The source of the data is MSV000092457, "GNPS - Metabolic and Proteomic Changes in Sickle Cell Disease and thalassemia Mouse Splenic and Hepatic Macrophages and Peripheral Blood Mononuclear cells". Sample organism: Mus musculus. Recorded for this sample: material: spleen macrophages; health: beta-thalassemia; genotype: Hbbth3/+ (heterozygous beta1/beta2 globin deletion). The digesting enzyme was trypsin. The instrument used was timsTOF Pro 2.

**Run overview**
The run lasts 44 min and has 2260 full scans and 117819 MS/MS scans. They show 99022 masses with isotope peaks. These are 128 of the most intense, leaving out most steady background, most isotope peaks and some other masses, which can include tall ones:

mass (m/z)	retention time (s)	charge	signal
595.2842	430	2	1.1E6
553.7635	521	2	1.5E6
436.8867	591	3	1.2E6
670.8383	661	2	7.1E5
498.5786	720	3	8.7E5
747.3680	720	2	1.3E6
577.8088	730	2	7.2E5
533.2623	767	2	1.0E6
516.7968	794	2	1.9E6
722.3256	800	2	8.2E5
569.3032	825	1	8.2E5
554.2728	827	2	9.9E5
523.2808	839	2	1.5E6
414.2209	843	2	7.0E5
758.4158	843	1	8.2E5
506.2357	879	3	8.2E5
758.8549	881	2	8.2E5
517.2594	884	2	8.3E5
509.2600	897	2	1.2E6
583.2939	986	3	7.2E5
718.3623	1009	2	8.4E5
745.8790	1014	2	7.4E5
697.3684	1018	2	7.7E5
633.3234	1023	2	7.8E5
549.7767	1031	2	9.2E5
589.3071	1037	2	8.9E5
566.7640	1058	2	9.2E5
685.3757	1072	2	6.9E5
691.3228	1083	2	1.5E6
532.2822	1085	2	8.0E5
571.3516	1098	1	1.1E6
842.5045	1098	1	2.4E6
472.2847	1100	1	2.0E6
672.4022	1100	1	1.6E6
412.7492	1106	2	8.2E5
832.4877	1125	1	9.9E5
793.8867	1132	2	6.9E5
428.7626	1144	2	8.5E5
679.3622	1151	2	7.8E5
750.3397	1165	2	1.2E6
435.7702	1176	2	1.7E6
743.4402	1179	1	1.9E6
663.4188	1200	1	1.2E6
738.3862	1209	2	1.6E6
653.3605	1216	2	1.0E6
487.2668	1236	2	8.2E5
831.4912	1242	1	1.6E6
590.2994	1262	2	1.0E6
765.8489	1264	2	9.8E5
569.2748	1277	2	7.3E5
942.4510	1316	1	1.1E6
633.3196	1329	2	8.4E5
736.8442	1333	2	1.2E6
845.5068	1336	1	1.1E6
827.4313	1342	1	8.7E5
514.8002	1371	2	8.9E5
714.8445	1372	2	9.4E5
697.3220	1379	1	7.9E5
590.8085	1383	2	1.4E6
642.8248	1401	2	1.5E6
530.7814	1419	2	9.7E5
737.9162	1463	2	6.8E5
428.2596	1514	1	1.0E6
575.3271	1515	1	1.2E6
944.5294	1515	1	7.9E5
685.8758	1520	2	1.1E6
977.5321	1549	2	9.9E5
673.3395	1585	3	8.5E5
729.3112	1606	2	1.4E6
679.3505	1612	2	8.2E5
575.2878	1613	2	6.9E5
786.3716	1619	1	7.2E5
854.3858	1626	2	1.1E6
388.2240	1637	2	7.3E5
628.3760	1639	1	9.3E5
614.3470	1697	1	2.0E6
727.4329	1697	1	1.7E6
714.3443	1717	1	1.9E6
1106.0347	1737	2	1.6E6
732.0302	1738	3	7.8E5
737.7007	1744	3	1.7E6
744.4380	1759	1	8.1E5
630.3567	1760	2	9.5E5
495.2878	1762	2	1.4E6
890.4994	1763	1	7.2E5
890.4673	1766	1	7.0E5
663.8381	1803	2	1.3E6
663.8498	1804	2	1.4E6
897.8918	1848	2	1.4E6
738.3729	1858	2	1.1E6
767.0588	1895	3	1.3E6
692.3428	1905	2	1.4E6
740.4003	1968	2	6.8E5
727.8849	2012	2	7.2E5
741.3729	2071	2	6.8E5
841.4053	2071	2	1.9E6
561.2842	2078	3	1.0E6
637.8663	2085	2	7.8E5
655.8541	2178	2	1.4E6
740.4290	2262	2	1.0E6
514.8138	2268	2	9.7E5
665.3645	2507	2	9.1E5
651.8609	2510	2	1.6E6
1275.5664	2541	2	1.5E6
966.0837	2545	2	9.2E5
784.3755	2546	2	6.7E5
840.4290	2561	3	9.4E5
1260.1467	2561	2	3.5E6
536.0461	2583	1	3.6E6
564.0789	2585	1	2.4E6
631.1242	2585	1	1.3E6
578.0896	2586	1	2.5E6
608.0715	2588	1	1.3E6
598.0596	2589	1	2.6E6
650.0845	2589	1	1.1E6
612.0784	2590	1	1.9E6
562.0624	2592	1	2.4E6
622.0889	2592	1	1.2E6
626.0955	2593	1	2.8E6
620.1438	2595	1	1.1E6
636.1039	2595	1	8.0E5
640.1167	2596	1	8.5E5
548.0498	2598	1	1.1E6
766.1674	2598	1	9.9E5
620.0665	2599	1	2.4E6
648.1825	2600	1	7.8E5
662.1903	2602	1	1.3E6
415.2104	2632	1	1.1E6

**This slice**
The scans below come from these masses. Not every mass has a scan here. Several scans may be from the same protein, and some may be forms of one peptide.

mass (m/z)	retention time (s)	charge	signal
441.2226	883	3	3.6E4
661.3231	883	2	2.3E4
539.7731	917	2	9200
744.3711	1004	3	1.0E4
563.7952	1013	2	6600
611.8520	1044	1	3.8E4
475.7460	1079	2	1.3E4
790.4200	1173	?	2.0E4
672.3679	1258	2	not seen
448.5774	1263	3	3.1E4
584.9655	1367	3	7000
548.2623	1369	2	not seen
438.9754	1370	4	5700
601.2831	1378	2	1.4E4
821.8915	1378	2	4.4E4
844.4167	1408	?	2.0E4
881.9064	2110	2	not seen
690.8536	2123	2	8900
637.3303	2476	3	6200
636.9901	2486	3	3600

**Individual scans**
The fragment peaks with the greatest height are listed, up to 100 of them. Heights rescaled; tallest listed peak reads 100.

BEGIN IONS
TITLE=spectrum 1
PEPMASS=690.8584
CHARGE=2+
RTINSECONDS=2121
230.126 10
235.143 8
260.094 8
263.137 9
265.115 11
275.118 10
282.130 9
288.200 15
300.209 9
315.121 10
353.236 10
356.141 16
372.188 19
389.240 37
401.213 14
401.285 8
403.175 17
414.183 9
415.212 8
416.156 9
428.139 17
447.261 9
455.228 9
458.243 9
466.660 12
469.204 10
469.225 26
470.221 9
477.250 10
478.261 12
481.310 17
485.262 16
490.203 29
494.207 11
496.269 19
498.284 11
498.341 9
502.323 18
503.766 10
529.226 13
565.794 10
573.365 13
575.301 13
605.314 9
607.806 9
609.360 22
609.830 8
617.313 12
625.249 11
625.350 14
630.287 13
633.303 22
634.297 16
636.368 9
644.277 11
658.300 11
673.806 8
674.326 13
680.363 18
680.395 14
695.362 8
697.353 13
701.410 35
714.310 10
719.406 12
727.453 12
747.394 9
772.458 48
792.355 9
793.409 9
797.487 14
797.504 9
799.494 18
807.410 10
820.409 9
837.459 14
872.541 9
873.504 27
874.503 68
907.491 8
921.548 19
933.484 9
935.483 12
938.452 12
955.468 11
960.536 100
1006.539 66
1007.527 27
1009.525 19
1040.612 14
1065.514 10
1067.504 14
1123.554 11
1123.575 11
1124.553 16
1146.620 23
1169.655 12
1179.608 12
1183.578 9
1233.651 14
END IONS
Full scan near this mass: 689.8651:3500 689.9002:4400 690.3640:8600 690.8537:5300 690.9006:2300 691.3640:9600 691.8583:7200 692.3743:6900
Peptide: FSWSTAQAILEK
Assignment confidence: 99%
Identified fragments: 389.240 = y3 +LEK; 502.323 = y4 +I; 573.365 = y5 +A; 772.458 = y7 +AQ; 873.504 = y8 +T; 960.536 = y9 +S; 1146.620 = y10 +W; 1233.651 = y11 +S; 403.175 = b3-H2O; 490.203 = b4-H2O; 372.188 = int. TAQA

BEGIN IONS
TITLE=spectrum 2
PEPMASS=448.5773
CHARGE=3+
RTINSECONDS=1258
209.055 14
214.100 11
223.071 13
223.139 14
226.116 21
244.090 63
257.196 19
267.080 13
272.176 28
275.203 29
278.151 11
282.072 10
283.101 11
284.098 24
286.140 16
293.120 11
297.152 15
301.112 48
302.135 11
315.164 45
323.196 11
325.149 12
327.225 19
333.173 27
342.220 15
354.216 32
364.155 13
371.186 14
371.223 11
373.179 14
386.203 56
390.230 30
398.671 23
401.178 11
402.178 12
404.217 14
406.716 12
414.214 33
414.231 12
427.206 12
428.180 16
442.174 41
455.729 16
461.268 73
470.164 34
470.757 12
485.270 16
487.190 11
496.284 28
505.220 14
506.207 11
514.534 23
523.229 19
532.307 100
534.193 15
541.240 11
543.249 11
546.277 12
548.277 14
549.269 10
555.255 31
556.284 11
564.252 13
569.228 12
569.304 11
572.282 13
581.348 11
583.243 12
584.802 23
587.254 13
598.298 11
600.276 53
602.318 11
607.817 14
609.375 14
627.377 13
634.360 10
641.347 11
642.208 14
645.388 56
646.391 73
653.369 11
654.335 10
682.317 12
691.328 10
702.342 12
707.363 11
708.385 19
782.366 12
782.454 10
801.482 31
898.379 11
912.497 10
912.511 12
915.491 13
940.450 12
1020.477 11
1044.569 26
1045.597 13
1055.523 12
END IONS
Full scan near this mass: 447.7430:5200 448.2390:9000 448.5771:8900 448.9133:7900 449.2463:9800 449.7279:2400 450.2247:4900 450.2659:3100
Peptide: LWNEGVLAADKK
Assignment confidence: 99%
Identified fragments: 275.203 = y2 +KK; 390.230 = y3 +D; 461.268 = y4 +A; 532.307 = y5 +A; 645.388 = y6 +L; 323.196 = y6++; 801.482 = y8 +GV; 1044.569 = y10 +NE; 414.214 = b3 +LWN; 543.249 = b4 +E; 600.276 = b5 +G; 257.196 = y2-H2O; 627.377 = y6-H2O; 912.511 = y9-H2O; 583.243 = b5-NH3; 682.317 = b6-NH3; 272.176 = a2; 572.282 = a5; 283.101 = int. NEG-H2O; 286.140 = int. EGV; 301.112 = int. NEG; 315.164 = int. ADK; 386.203 = int. AADK; 487.190 = int. WNEG

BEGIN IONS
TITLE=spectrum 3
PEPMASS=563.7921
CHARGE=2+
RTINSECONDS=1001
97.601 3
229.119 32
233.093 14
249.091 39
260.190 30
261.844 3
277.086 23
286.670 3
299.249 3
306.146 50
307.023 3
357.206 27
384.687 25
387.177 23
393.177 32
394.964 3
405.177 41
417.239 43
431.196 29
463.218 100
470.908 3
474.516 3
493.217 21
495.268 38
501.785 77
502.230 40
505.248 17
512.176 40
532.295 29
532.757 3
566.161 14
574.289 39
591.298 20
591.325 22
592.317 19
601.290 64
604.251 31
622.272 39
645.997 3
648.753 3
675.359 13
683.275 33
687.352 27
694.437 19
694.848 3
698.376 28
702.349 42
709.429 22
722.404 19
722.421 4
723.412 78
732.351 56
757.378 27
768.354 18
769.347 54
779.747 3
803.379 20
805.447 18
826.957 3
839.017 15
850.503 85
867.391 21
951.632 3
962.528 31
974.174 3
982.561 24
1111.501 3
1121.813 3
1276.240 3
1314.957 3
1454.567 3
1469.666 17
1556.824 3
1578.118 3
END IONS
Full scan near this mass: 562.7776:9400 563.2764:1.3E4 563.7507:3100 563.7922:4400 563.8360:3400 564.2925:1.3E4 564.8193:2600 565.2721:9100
Peptide: M(+15.99)EKYDLAIK
Assignment confidence: 95%
Identified fragments: 722.404 = y6; 850.503 = y7 +K; 277.086 = b2 +M(+15.99)E; 405.177 = b3 +K; 683.275 = b5 +YD; 867.391 = b7 +LA; 417.239 = y7-NH3++; 962.528 = y8-NH3; 387.177 = b3-H2O; 732.351 = b6-CH4SO; 249.091 = a2; 463.218 = int. YDLA

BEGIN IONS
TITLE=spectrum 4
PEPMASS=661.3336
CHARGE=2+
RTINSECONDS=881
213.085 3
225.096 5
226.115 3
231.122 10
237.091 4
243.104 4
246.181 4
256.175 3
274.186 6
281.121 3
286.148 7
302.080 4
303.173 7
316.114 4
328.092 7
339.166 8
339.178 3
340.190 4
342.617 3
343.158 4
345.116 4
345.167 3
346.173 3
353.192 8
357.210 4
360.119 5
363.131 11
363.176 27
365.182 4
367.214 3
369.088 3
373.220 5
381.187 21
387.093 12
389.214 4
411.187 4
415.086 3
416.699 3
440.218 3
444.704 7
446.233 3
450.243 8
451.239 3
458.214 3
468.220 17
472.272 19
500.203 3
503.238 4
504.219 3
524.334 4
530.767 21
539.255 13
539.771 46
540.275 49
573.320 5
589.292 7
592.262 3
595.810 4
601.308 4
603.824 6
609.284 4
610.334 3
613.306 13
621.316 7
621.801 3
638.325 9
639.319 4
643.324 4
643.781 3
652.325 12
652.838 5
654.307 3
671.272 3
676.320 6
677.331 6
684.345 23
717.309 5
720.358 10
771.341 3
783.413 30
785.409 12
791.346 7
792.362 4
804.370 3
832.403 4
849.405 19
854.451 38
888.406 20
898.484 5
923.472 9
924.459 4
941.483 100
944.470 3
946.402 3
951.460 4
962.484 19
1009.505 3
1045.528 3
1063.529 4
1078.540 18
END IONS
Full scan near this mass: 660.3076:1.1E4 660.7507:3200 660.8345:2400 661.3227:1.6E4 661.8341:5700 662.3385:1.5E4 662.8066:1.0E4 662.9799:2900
Peptide: DKHSAVAYFQR
Assignment confidence: 99%
Identified fragments: 303.173 = y2 +QR; 450.243 = y3 +F; 613.306 = y4 +Y; 684.345 = y5 +A; 783.413 = y6 +V; 854.451 = y7 +A; 941.483 = y8 +S; 1078.540 = y9 +H; 539.771 = y9++; 603.824 = y10++ +K; 381.187 = b3 +DKH; 468.220 = b4 +S; 539.255 = b5 +A; 638.325 = b6 +V; 286.148 = y2-NH3; 923.472 = y8-H2O; 924.459 = y8-NH3; 530.767 = y9-H2O++; 226.115 = b2-H2O; 363.176 = b3-H2O; 353.192 = a3; 610.334 = a6; 652.325 = parent-H2O++; 225.096 = int. HS; 540.275 = y9++ isotope

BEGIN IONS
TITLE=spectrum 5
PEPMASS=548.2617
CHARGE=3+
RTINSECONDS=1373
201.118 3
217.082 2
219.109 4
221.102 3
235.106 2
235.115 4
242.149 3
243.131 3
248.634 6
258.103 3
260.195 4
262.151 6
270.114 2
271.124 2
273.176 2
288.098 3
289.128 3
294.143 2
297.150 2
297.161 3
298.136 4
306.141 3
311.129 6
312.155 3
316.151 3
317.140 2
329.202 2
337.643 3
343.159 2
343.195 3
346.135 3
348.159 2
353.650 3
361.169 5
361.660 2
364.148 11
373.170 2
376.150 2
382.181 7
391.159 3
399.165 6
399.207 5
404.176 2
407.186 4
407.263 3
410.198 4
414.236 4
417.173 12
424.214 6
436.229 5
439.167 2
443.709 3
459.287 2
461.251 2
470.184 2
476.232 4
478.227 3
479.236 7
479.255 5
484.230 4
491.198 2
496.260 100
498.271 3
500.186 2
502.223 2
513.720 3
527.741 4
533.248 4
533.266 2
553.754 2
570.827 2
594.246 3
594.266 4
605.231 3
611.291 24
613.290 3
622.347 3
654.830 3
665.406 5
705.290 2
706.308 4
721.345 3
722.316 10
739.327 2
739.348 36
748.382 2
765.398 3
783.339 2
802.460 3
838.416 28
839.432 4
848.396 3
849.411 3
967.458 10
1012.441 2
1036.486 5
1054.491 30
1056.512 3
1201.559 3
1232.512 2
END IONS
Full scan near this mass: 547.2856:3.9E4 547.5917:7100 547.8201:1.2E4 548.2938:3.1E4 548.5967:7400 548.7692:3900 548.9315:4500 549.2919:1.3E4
Peptide: GALEAFSEVQDPHSR
Assignment confidence: 99%
Identified fragments: 262.151 = y2 +SR; 399.207 = y3 +H; 496.260 = y4 +P; 248.634 = y4++; 611.291 = y5 +D; 739.348 = y6 +Q; 838.416 = y7 +V; 967.458 = y8 +E; 484.230 = y8++; 1054.491 = y9 +S; 527.741 = y9++; 1201.559 = y10 +F; 242.149 = b3 +GAL; 382.181 = y3-NH3; 479.236 = y4-NH3; 594.266 = y5-NH3; 721.345 = y6-H2O; 722.316 = y6-NH3; 361.169 = y6-H2O++; 361.660 = y6-NH3++; 1036.486 = y9-H2O; 424.214 = b5-H2O; 217.082 = int. SE; 235.106 = int. FS; 316.151 = int. SEV; 343.159 = int. VQD; 364.148 = int. FSE

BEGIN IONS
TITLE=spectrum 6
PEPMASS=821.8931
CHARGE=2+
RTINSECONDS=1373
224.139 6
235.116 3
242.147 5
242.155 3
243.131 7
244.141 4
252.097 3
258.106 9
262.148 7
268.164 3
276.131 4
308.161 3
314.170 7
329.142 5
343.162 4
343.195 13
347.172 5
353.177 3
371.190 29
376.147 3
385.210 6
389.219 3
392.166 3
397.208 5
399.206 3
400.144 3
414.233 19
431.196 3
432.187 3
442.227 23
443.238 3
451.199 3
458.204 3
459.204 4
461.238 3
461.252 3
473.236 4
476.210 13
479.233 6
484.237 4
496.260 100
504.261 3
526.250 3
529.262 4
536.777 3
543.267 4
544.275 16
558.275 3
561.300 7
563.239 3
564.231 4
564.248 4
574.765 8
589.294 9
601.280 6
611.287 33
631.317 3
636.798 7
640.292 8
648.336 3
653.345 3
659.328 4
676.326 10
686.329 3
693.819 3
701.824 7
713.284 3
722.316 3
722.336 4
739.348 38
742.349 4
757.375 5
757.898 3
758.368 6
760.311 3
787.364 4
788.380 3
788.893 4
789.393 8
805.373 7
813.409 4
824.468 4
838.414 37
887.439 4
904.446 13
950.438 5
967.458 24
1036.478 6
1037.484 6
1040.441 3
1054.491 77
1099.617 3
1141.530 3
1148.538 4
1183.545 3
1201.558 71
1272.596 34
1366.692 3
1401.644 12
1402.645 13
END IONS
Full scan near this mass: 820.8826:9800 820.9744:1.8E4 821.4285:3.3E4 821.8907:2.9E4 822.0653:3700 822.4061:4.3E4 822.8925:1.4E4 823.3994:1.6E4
Same neutral mass as scan 5, at another charge and at about the same time. The peaks in common include that scan's y4, y5, y6, y7, y8, y8++, y9 and y10.
Peptide: GALEAFSEVQDPHSR
Assignment confidence: 99%
Identified fragments: 262.148 = y2 +SR; 399.206 = y3 +H; 496.260 = y4 +P; 611.287 = y5 +D; 739.348 = y6 +Q; 838.414 = y7 +V; 967.458 = y8 +E; 484.237 = y8++; 1054.491 = y9 +S; 1201.558 = y10 +F; 601.280 = y10++; 1272.596 = y11 +A; 636.798 = y11++; 1401.644 = y12 +E; 242.147 = b3 +GAL; 371.190 = b4 +E; 442.227 = b5 +A; 589.294 = b6 +F; 676.326 = b7 +S; 805.373 = b8 +E; 904.446 = b9 +V; 244.141 = y2-H2O; 479.233 = y4-NH3; 722.316 = y6-NH3; 950.438 = y8-NH3; 1036.478 = y9-H2O; 1183.545 = y10-H2O; 224.139 = b3-H2O; 353.177 = b4-H2O; 787.364 = b8-H2O; 343.195 = a4; 414.233 = a5; 561.300 = a6; 648.336 = a7; 235.116 = int. PH; 243.131 = int. LE; 314.170 = int. ALE; 343.162 = int. VQD; 461.238 = int. LEAF; 1037.484 = y9-H2O isotope; 1402.645 = y12 isotope

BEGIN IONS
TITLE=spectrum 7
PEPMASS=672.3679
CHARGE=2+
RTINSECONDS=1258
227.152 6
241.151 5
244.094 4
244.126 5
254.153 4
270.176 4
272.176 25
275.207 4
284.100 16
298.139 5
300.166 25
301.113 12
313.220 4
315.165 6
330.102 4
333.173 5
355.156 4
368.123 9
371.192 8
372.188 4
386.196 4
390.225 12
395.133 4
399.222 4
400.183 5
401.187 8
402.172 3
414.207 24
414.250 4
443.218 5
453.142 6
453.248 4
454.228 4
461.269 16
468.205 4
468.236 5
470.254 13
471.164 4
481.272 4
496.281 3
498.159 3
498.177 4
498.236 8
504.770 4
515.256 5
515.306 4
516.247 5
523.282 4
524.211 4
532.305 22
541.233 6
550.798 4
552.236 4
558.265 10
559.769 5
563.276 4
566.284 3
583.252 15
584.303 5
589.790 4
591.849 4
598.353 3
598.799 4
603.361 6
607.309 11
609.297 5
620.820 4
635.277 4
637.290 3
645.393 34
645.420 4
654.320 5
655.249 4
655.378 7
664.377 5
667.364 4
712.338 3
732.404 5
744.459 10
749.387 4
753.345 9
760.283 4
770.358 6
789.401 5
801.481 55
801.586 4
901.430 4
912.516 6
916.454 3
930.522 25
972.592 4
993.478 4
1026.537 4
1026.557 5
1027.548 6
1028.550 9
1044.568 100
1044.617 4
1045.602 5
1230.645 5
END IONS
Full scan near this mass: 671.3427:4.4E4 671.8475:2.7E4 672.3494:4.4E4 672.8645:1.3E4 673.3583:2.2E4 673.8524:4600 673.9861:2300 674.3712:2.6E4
Same neutral mass as scan 2, in a different charge state and at about the same time. Recurring here: that scan's b3, y2, y4, y5, y6, y8 and y10.
Peptide: LWNEGVLAADKK
Assignment confidence: 99%
Identified fragments: 275.207 = y2 +KK; 461.269 = y4 +AD; 532.305 = y5 +A; 645.393 = y6 +L; 744.459 = y7 +V; 801.481 = y8 +G; 930.522 = y9 +E; 1044.568 = y10 +N; 1230.645 = y11 +W; 300.166 = b2 +LW; 414.207 = b3 +N; 912.516 = y9-H2O; 1026.557 = y10-H2O; 1027.548 = y10-NH3; 607.309 = y11-NH3++; 583.252 = b5-NH3; 272.176 = a2; 244.094 = int. NE; 244.126 = int. DK; 301.113 = int. NEG; 315.165 = int. ADK; 371.192 = int. LAAD; 399.222 = int. EGVL; 400.183 = int. NEGV

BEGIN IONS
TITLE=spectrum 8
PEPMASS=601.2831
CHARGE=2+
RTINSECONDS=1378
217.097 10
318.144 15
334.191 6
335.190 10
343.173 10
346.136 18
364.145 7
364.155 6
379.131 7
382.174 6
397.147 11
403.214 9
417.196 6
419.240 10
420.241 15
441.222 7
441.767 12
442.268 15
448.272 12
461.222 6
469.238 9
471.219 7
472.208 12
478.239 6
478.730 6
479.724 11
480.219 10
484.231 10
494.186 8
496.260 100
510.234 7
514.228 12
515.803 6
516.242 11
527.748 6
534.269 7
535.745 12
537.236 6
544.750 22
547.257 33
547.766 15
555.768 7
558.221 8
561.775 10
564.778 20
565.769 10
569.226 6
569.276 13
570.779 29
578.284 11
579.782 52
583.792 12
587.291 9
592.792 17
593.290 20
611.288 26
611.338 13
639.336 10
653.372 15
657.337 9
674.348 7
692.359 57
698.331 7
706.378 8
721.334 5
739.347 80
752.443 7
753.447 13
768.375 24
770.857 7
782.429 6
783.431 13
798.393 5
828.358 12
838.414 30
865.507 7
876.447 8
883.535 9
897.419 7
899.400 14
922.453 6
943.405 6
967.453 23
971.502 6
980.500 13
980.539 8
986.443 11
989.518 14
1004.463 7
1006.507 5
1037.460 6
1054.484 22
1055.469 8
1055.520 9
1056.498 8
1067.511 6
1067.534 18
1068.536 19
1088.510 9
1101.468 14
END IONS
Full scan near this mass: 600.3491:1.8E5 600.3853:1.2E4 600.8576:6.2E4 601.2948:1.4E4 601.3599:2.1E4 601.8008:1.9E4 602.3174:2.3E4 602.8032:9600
Against scan 5, this peptide measures about 441.21 Da lighter. Recurring here: that scan's y4, y5, y6, y7, y8, y8++, y9 and y9++.
Peptide: FSEVQDPHSR
Assignment confidence: 99%
Identified fragments: 496.260 = y4; 611.288 = y5 +D; 739.347 = y6 +Q; 838.414 = y7 +V; 967.453 = y8 +E; 484.231 = y8++; 1054.484 = y9 +S; 527.748 = y9++; 364.145 = b3 +FSE; 514.228 = b9++; 721.334 = y6-H2O; 1037.460 = y9-NH3; 217.097 = b2-H2O; 346.136 = b3-H2O

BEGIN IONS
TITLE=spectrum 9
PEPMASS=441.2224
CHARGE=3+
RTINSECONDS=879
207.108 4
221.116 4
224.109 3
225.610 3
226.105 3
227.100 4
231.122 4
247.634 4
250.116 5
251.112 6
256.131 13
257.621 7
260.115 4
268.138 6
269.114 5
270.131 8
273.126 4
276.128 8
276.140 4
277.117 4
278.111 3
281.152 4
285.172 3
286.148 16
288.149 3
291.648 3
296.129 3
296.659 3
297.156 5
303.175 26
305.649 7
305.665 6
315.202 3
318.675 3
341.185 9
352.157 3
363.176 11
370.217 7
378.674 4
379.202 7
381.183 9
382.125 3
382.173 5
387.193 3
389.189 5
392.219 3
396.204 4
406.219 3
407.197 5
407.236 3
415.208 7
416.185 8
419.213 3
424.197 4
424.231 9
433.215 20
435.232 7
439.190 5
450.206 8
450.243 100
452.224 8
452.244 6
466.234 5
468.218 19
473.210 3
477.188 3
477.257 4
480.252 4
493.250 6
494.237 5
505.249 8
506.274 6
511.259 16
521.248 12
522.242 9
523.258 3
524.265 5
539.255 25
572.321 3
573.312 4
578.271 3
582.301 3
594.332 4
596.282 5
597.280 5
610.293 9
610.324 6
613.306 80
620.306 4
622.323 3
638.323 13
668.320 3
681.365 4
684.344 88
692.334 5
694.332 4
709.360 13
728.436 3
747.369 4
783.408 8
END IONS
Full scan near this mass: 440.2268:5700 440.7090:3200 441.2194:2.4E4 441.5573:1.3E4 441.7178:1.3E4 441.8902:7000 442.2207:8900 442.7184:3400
Same neutral mass as scan 4, at another charge and at about the same time. Recurring here: that scan's b4, b5, b6, y2, y3, y4, y5 and y6.
Peptide: DKHSAVAYFQR
Assignment confidence: 99%
Identified fragments: 303.175 = y2 +QR; 450.243 = y3 +F; 613.306 = y4 +Y; 684.344 = y5 +A; 783.408 = y6 +V; 381.183 = b3 +DKH; 468.218 = b4 +S; 539.255 = b5 +A; 270.131 = b5++; 638.323 = b6 +V; 709.360 = b7 +A; 286.148 = y2-NH3; 433.215 = y3-NH3; 596.282 = y4-NH3; 419.213 = y7-NH3++; 227.100 = b2-NH3; 363.176 = b3-H2O; 450.206 = b4-H2O; 225.610 = b4-H2O++; 521.248 = b5-H2O; 620.306 = b6-H2O; 692.334 = b7-NH3; 511.259 = a5; 610.324 = a6; 681.365 = a7; 382.173 = int. AYF; 424.231 = int. KHSA

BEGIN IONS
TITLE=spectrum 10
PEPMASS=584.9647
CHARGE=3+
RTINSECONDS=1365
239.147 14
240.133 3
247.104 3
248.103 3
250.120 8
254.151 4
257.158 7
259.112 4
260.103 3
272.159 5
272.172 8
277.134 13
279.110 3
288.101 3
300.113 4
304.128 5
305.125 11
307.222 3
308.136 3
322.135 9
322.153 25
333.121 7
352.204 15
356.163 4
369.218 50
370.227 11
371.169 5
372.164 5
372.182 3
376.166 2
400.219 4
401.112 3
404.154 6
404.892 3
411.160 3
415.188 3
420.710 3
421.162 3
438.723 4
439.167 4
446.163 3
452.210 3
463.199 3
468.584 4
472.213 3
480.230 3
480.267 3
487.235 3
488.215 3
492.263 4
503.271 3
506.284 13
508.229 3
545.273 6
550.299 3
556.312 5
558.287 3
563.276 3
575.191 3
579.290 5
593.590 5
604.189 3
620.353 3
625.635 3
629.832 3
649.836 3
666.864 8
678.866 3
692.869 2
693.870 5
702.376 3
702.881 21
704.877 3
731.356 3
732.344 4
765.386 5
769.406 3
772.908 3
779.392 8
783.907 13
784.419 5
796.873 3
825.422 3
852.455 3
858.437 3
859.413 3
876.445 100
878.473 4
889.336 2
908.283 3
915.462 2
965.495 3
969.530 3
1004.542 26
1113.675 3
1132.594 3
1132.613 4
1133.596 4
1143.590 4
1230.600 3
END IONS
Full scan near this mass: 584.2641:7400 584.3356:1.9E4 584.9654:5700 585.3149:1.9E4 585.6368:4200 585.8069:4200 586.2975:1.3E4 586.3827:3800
Peptide: WYASLQKPSWHPPR
Assignment confidence: 99%
Identified fragments: 272.172 = y2 +PR; 369.218 = y3 +P; 506.284 = y4 +H; 779.392 = y6 +SW; 876.445 = y7 +P; 438.723 = y7++; 1004.542 = y8 +K; 1132.594 = y9 +Q; 666.864 = y11++ +SL; 702.376 = y12++ +A; 783.907 = y13++ +Y; 508.229 = b4; 352.204 = y3-NH3; 858.437 = y7-H2O; 859.413 = y7-NH3; 558.287 = y9-NH3++; 693.870 = y12-NH3++; 731.356 = b6-H2O; 732.344 = b6-NH3; 1230.600 = b10-NH3; 322.153 = a2; 579.290 = parent-NH3+++; 254.151 = int. ASL-H2O; 257.158 = int. QK; 272.159 = int. ASL; 371.169 = int. PSW; 400.219 = int. ASLQ; 1133.596 = y9 isotope

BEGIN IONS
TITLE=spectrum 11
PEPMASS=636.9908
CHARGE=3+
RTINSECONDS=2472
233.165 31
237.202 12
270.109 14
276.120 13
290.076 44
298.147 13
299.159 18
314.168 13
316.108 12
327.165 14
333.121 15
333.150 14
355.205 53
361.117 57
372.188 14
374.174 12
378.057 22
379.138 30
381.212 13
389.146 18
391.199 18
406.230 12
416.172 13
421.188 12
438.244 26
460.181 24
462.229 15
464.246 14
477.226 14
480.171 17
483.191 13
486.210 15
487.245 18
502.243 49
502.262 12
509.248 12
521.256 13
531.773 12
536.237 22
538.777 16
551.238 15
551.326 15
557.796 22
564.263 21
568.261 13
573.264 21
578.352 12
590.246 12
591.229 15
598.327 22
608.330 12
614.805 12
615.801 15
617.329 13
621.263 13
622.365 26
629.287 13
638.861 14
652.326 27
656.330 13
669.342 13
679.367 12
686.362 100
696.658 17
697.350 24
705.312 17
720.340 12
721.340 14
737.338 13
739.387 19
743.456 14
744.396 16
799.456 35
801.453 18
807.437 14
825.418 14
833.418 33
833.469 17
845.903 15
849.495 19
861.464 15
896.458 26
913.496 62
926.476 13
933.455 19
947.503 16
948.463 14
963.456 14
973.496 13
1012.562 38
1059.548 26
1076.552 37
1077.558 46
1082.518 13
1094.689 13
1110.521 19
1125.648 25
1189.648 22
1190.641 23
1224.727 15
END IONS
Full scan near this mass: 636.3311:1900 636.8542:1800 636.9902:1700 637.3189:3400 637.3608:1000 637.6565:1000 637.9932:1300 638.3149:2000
Peptide: LFAC(+57.02)EVLYNIALM(+15.99)HAK
Assignment confidence: 99%
Identified fragments: 355.205 = y3 +HAK; 502.243 = y4 +M(+15.99); 686.362 = y6 +AL; 799.456 = y7 +I; 913.496 = y8 +N; 1076.552 = y9 +Y; 538.777 = y9++; 1189.648 = y10 +L; 621.263 = b5; 720.340 = b6 +V; 833.418 = b7 +L; 1110.521 = b9 +YN; 438.244 = y4-CH4SO; 551.326 = y5-CH4SO; 622.365 = y6-CH4SO; 669.342 = y6-NH3; 849.495 = y8-CH4SO; 896.458 = y8-NH3; 1059.548 = y9-NH3; 233.165 = a2; 361.117 = int. AC(+57.02)E; 389.146 = int. C(+57.02)EV; 391.199 = int. LYN; 460.181 = int. AC(+57.02)EV; 1077.558 = y9 isotope; 1190.641 = y10 isotope

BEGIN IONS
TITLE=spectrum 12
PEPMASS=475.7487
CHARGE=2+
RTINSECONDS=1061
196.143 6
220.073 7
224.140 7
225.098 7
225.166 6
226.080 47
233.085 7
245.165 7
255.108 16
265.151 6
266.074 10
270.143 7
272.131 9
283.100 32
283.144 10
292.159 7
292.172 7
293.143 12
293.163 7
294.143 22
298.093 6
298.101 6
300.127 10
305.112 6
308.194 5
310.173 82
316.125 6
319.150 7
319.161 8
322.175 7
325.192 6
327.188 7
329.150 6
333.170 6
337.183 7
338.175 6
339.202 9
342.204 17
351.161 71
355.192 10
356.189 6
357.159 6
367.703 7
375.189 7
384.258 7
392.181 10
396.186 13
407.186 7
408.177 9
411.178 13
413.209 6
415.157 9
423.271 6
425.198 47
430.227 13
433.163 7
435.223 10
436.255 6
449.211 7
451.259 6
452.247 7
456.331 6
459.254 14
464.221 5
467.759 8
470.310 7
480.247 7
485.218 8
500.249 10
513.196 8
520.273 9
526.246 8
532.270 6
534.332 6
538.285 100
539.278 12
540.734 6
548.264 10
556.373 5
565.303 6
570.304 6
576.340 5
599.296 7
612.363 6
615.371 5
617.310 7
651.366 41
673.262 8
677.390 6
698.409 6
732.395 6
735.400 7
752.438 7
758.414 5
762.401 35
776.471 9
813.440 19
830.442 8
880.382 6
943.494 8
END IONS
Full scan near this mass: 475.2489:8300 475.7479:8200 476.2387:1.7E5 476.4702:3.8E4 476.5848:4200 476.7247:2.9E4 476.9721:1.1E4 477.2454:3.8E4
Peptide: GNQLIDYK
Assignment confidence: 99%
Identified fragments: 310.173 = y2 +YK; 425.198 = y3 +D; 538.285 = y4 +I; 651.366 = y5 +L; 300.127 = b3 +GNQ; 413.209 = b4 +L; 293.143 = y2-NH3; 407.186 = y3-H2O; 408.177 = y3-NH3; 520.273 = y4-H2O; 762.401 = y6-NH3; 283.100 = b3-NH3; 396.186 = b4-NH3; 272.131 = a3; 356.189 = int. NQL

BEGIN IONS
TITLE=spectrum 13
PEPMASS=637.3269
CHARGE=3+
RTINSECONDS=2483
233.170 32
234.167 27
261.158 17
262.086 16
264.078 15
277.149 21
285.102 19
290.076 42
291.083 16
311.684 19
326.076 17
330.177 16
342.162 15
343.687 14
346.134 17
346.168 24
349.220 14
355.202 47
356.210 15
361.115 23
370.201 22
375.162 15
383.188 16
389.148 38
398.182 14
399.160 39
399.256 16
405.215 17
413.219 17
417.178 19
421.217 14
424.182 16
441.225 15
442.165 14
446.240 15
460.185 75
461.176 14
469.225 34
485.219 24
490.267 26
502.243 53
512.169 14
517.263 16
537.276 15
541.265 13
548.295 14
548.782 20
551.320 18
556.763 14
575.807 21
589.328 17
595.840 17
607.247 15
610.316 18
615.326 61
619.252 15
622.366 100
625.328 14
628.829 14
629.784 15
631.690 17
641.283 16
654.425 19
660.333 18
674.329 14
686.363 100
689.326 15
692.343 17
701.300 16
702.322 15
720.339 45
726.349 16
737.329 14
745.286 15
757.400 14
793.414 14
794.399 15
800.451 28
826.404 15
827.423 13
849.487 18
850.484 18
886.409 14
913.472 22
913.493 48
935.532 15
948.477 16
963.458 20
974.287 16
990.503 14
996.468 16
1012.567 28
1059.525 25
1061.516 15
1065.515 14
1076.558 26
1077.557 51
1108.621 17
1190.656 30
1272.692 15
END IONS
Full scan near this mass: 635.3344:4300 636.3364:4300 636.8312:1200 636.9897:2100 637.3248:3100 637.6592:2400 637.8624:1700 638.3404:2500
Peptide: LFAC(+57.02)EVLYNIALM(+15.99)HAK selected as M+1
Assignment confidence: 98%
Identified fragments: 355.202 = y3 +HAK; 502.243 = y4 +M(+15.99); 615.326 = y5 +L; 686.363 = y6 +A; 343.687 = y6++; 913.493 = y8 +NI; 1076.558 = y9 +Y; 261.158 = b2 +LF; 720.339 = b6; 996.468 = b8 +LY; 485.219 = y4-NH3; 622.366 = y6-CH4SO; 311.684 = y6-CH4SO++; 849.487 = y8-CH4SO; 1059.525 = y9-NH3; 702.322 = b6-H2O; 692.343 = a6; 361.115 = int. AC(+57.02)E; 389.148 = int. C(+57.02)EV; 398.182 = int. LM(+15.99)H; 460.185 = int. AC(+57.02)EV; 490.267 = int. VLYN; 850.484 = y8-CH4SO isotope; 1077.557 = y9 isotope

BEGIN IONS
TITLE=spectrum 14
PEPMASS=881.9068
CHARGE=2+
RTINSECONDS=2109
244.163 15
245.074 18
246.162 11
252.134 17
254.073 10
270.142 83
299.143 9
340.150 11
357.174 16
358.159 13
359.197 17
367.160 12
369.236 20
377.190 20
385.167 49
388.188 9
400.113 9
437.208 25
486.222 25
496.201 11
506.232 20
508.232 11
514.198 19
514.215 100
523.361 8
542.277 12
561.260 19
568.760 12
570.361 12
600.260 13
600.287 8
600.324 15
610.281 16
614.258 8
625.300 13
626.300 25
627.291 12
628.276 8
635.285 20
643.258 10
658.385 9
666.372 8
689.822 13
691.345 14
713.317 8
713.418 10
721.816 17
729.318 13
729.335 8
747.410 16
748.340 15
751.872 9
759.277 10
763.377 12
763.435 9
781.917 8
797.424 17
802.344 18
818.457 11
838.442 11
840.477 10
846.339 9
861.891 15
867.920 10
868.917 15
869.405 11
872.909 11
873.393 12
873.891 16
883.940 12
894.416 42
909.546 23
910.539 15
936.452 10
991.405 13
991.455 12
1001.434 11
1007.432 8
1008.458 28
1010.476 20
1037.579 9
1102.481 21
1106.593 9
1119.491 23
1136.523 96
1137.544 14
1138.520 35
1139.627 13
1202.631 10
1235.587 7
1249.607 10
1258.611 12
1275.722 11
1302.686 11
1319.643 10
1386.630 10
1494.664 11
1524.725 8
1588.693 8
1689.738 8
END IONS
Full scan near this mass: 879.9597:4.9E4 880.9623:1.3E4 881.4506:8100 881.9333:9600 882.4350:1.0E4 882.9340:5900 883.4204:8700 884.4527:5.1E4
Peptide: (+42.01)-DLSELERDNTGRC(+57.02)R
Assignment confidence: 90%
Identified fragments: 763.377 = y6; 358.159 = b3 +(+42.01)-DLS; 600.287 = b5 +EL; 729.335 = b6 +E; 1588.693 = b13; 1258.611 = y10-H2O; 340.150 = b3-H2O; 628.276 = b11-NH3++; 872.909 = parent-H2O++; 873.393 = parent-NH3++; 873.891 = parent-NH3++ isotope

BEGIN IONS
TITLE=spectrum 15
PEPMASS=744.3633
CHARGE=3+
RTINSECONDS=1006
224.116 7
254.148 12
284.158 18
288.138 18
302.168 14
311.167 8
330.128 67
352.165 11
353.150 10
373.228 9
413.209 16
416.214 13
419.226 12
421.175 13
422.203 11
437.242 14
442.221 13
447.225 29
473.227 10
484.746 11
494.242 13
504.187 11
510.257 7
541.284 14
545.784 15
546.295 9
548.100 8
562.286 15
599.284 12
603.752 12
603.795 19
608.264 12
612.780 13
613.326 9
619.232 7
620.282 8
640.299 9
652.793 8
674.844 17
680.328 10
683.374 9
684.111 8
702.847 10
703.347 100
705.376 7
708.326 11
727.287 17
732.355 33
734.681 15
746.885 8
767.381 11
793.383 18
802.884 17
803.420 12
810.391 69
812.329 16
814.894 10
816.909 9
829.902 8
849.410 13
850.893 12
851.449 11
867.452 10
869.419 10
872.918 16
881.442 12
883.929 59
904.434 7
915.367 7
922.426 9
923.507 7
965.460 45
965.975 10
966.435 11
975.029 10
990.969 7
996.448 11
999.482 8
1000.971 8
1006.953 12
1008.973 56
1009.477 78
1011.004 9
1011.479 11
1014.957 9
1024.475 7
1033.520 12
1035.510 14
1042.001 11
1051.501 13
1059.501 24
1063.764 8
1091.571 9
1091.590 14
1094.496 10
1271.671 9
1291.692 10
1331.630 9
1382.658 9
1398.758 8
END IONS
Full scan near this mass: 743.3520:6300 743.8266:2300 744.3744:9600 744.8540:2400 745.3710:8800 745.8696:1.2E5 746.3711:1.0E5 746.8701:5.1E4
Peptide: ITSYFSQGPQTC(+57.02)RPQAPHR
Assignment confidence: 90%
Identified fragments: 705.376 = y6; 702.847 = y12++; 810.391 = y14++ +SQ; 883.929 = y15++ +F; 965.460 = y16++ +Y; 1008.973 = y17++ +S; 1059.501 = y18++ +T; 302.168 = b3 +ITS; 284.158 = b3-H2O; 447.225 = b4-H2O; 1009.477 = y17++ isotope

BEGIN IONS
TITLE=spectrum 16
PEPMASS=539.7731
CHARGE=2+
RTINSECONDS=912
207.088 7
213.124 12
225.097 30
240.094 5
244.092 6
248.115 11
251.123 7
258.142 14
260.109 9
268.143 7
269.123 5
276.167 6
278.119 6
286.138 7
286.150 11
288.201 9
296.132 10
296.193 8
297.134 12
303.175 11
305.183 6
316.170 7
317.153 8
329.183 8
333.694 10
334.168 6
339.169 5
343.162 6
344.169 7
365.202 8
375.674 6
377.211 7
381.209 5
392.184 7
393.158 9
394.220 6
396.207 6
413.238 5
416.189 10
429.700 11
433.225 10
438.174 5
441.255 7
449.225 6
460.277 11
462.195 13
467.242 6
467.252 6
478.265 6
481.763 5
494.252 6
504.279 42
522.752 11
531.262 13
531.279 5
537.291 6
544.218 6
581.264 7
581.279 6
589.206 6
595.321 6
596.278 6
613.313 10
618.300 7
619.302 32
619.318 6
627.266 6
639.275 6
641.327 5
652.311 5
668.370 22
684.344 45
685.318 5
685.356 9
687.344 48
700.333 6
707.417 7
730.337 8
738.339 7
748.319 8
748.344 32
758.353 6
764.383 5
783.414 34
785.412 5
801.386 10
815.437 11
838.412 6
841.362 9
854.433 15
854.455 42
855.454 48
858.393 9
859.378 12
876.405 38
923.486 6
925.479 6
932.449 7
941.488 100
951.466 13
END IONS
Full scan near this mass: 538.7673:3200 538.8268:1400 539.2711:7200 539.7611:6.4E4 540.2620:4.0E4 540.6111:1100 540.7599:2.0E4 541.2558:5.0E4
Compared with scan 9, the neutral mass is about 243.11 Da lighter. Shared peaks include scan 9's y2, y4, y5 and y6. Shifted by that mass: scan 9's b4 to 225.097 (b2 here).
Peptide: HSAVAYFQR
Assignment confidence: 99%
Identified fragments: 303.175 = y2 +QR; 613.313 = y4 +YF; 684.344 = y5 +A; 783.414 = y6 +V; 854.455 = y7 +A; 941.488 = y8 +S; 225.097 = b2 +HS; 296.132 = b3 +A; 286.150 = y2-NH3; 433.225 = y3-NH3; 596.278 = y4-NH3; 334.168 = y5-NH3++; 923.486 = y8-H2O; 207.088 = b2-H2O; 278.119 = b3-H2O; 758.353 = b7-H2O; 268.143 = a3; 531.262 = parent-NH3++; 258.142 = int. SAV; 329.183 = int. SAVA

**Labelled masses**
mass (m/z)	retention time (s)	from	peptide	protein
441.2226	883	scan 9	DKHSAVAYFQR	Ncf2
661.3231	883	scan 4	DKHSAVAYFQR	Ncf2
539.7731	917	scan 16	HSAVAYFQR	Ncf2
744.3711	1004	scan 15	ITSYFSQGPQTC(+57.02)RPQAPHR	Rnaseh2a
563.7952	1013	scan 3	M(+15.99)EKYDLAIK	Ncf2
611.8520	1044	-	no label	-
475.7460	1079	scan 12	GNQLIDYK	Ncf2
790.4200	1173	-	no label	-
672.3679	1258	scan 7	LWNEGVLAADKK	Ncf2
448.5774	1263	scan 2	LWNEGVLAADKK	Ncf2
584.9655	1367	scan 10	WYASLQKPSWHPPR	Tspo
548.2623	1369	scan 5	GALEAFSEVQDPHSR	Ncf2
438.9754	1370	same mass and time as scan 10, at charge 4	WYASLQKPSWHPPR	Tspo
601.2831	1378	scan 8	FSEVQDPHSR	Ncf2
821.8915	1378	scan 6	GALEAFSEVQDPHSR	Ncf2
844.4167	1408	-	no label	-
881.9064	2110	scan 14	(+42.01)-DLSELERDNTGRC(+57.02)R	Rnaseh2a
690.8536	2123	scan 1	FSWSTAQAILEK	Rnaseh2a
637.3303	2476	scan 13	LFAC(+57.02)EVLYNIALM(+15.99)HAK selected as M+1	Ncf2
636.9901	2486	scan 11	LFAC(+57.02)EVLYNIALM(+15.99)HAK	Ncf2

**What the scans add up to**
- Scans 1, 14 and 15: 3 peptides of Ribonuclease H2 subunit A (Rnaseh2a, Q9CWY8). These scans cover residues 2-15, 237-248 and 270-288 of its 301 residues.
- Scans 2, 3, 4, 5, 6, 7, 8, 9, 11, 12, 13 and 16: 8 peptides of Neutrophil cytosol factor 2 (Ncf2, O70145). These scans cover residues 9-20, 24-38, 67-77, 84-92, 103-110 and 118-133 of its 525 residues.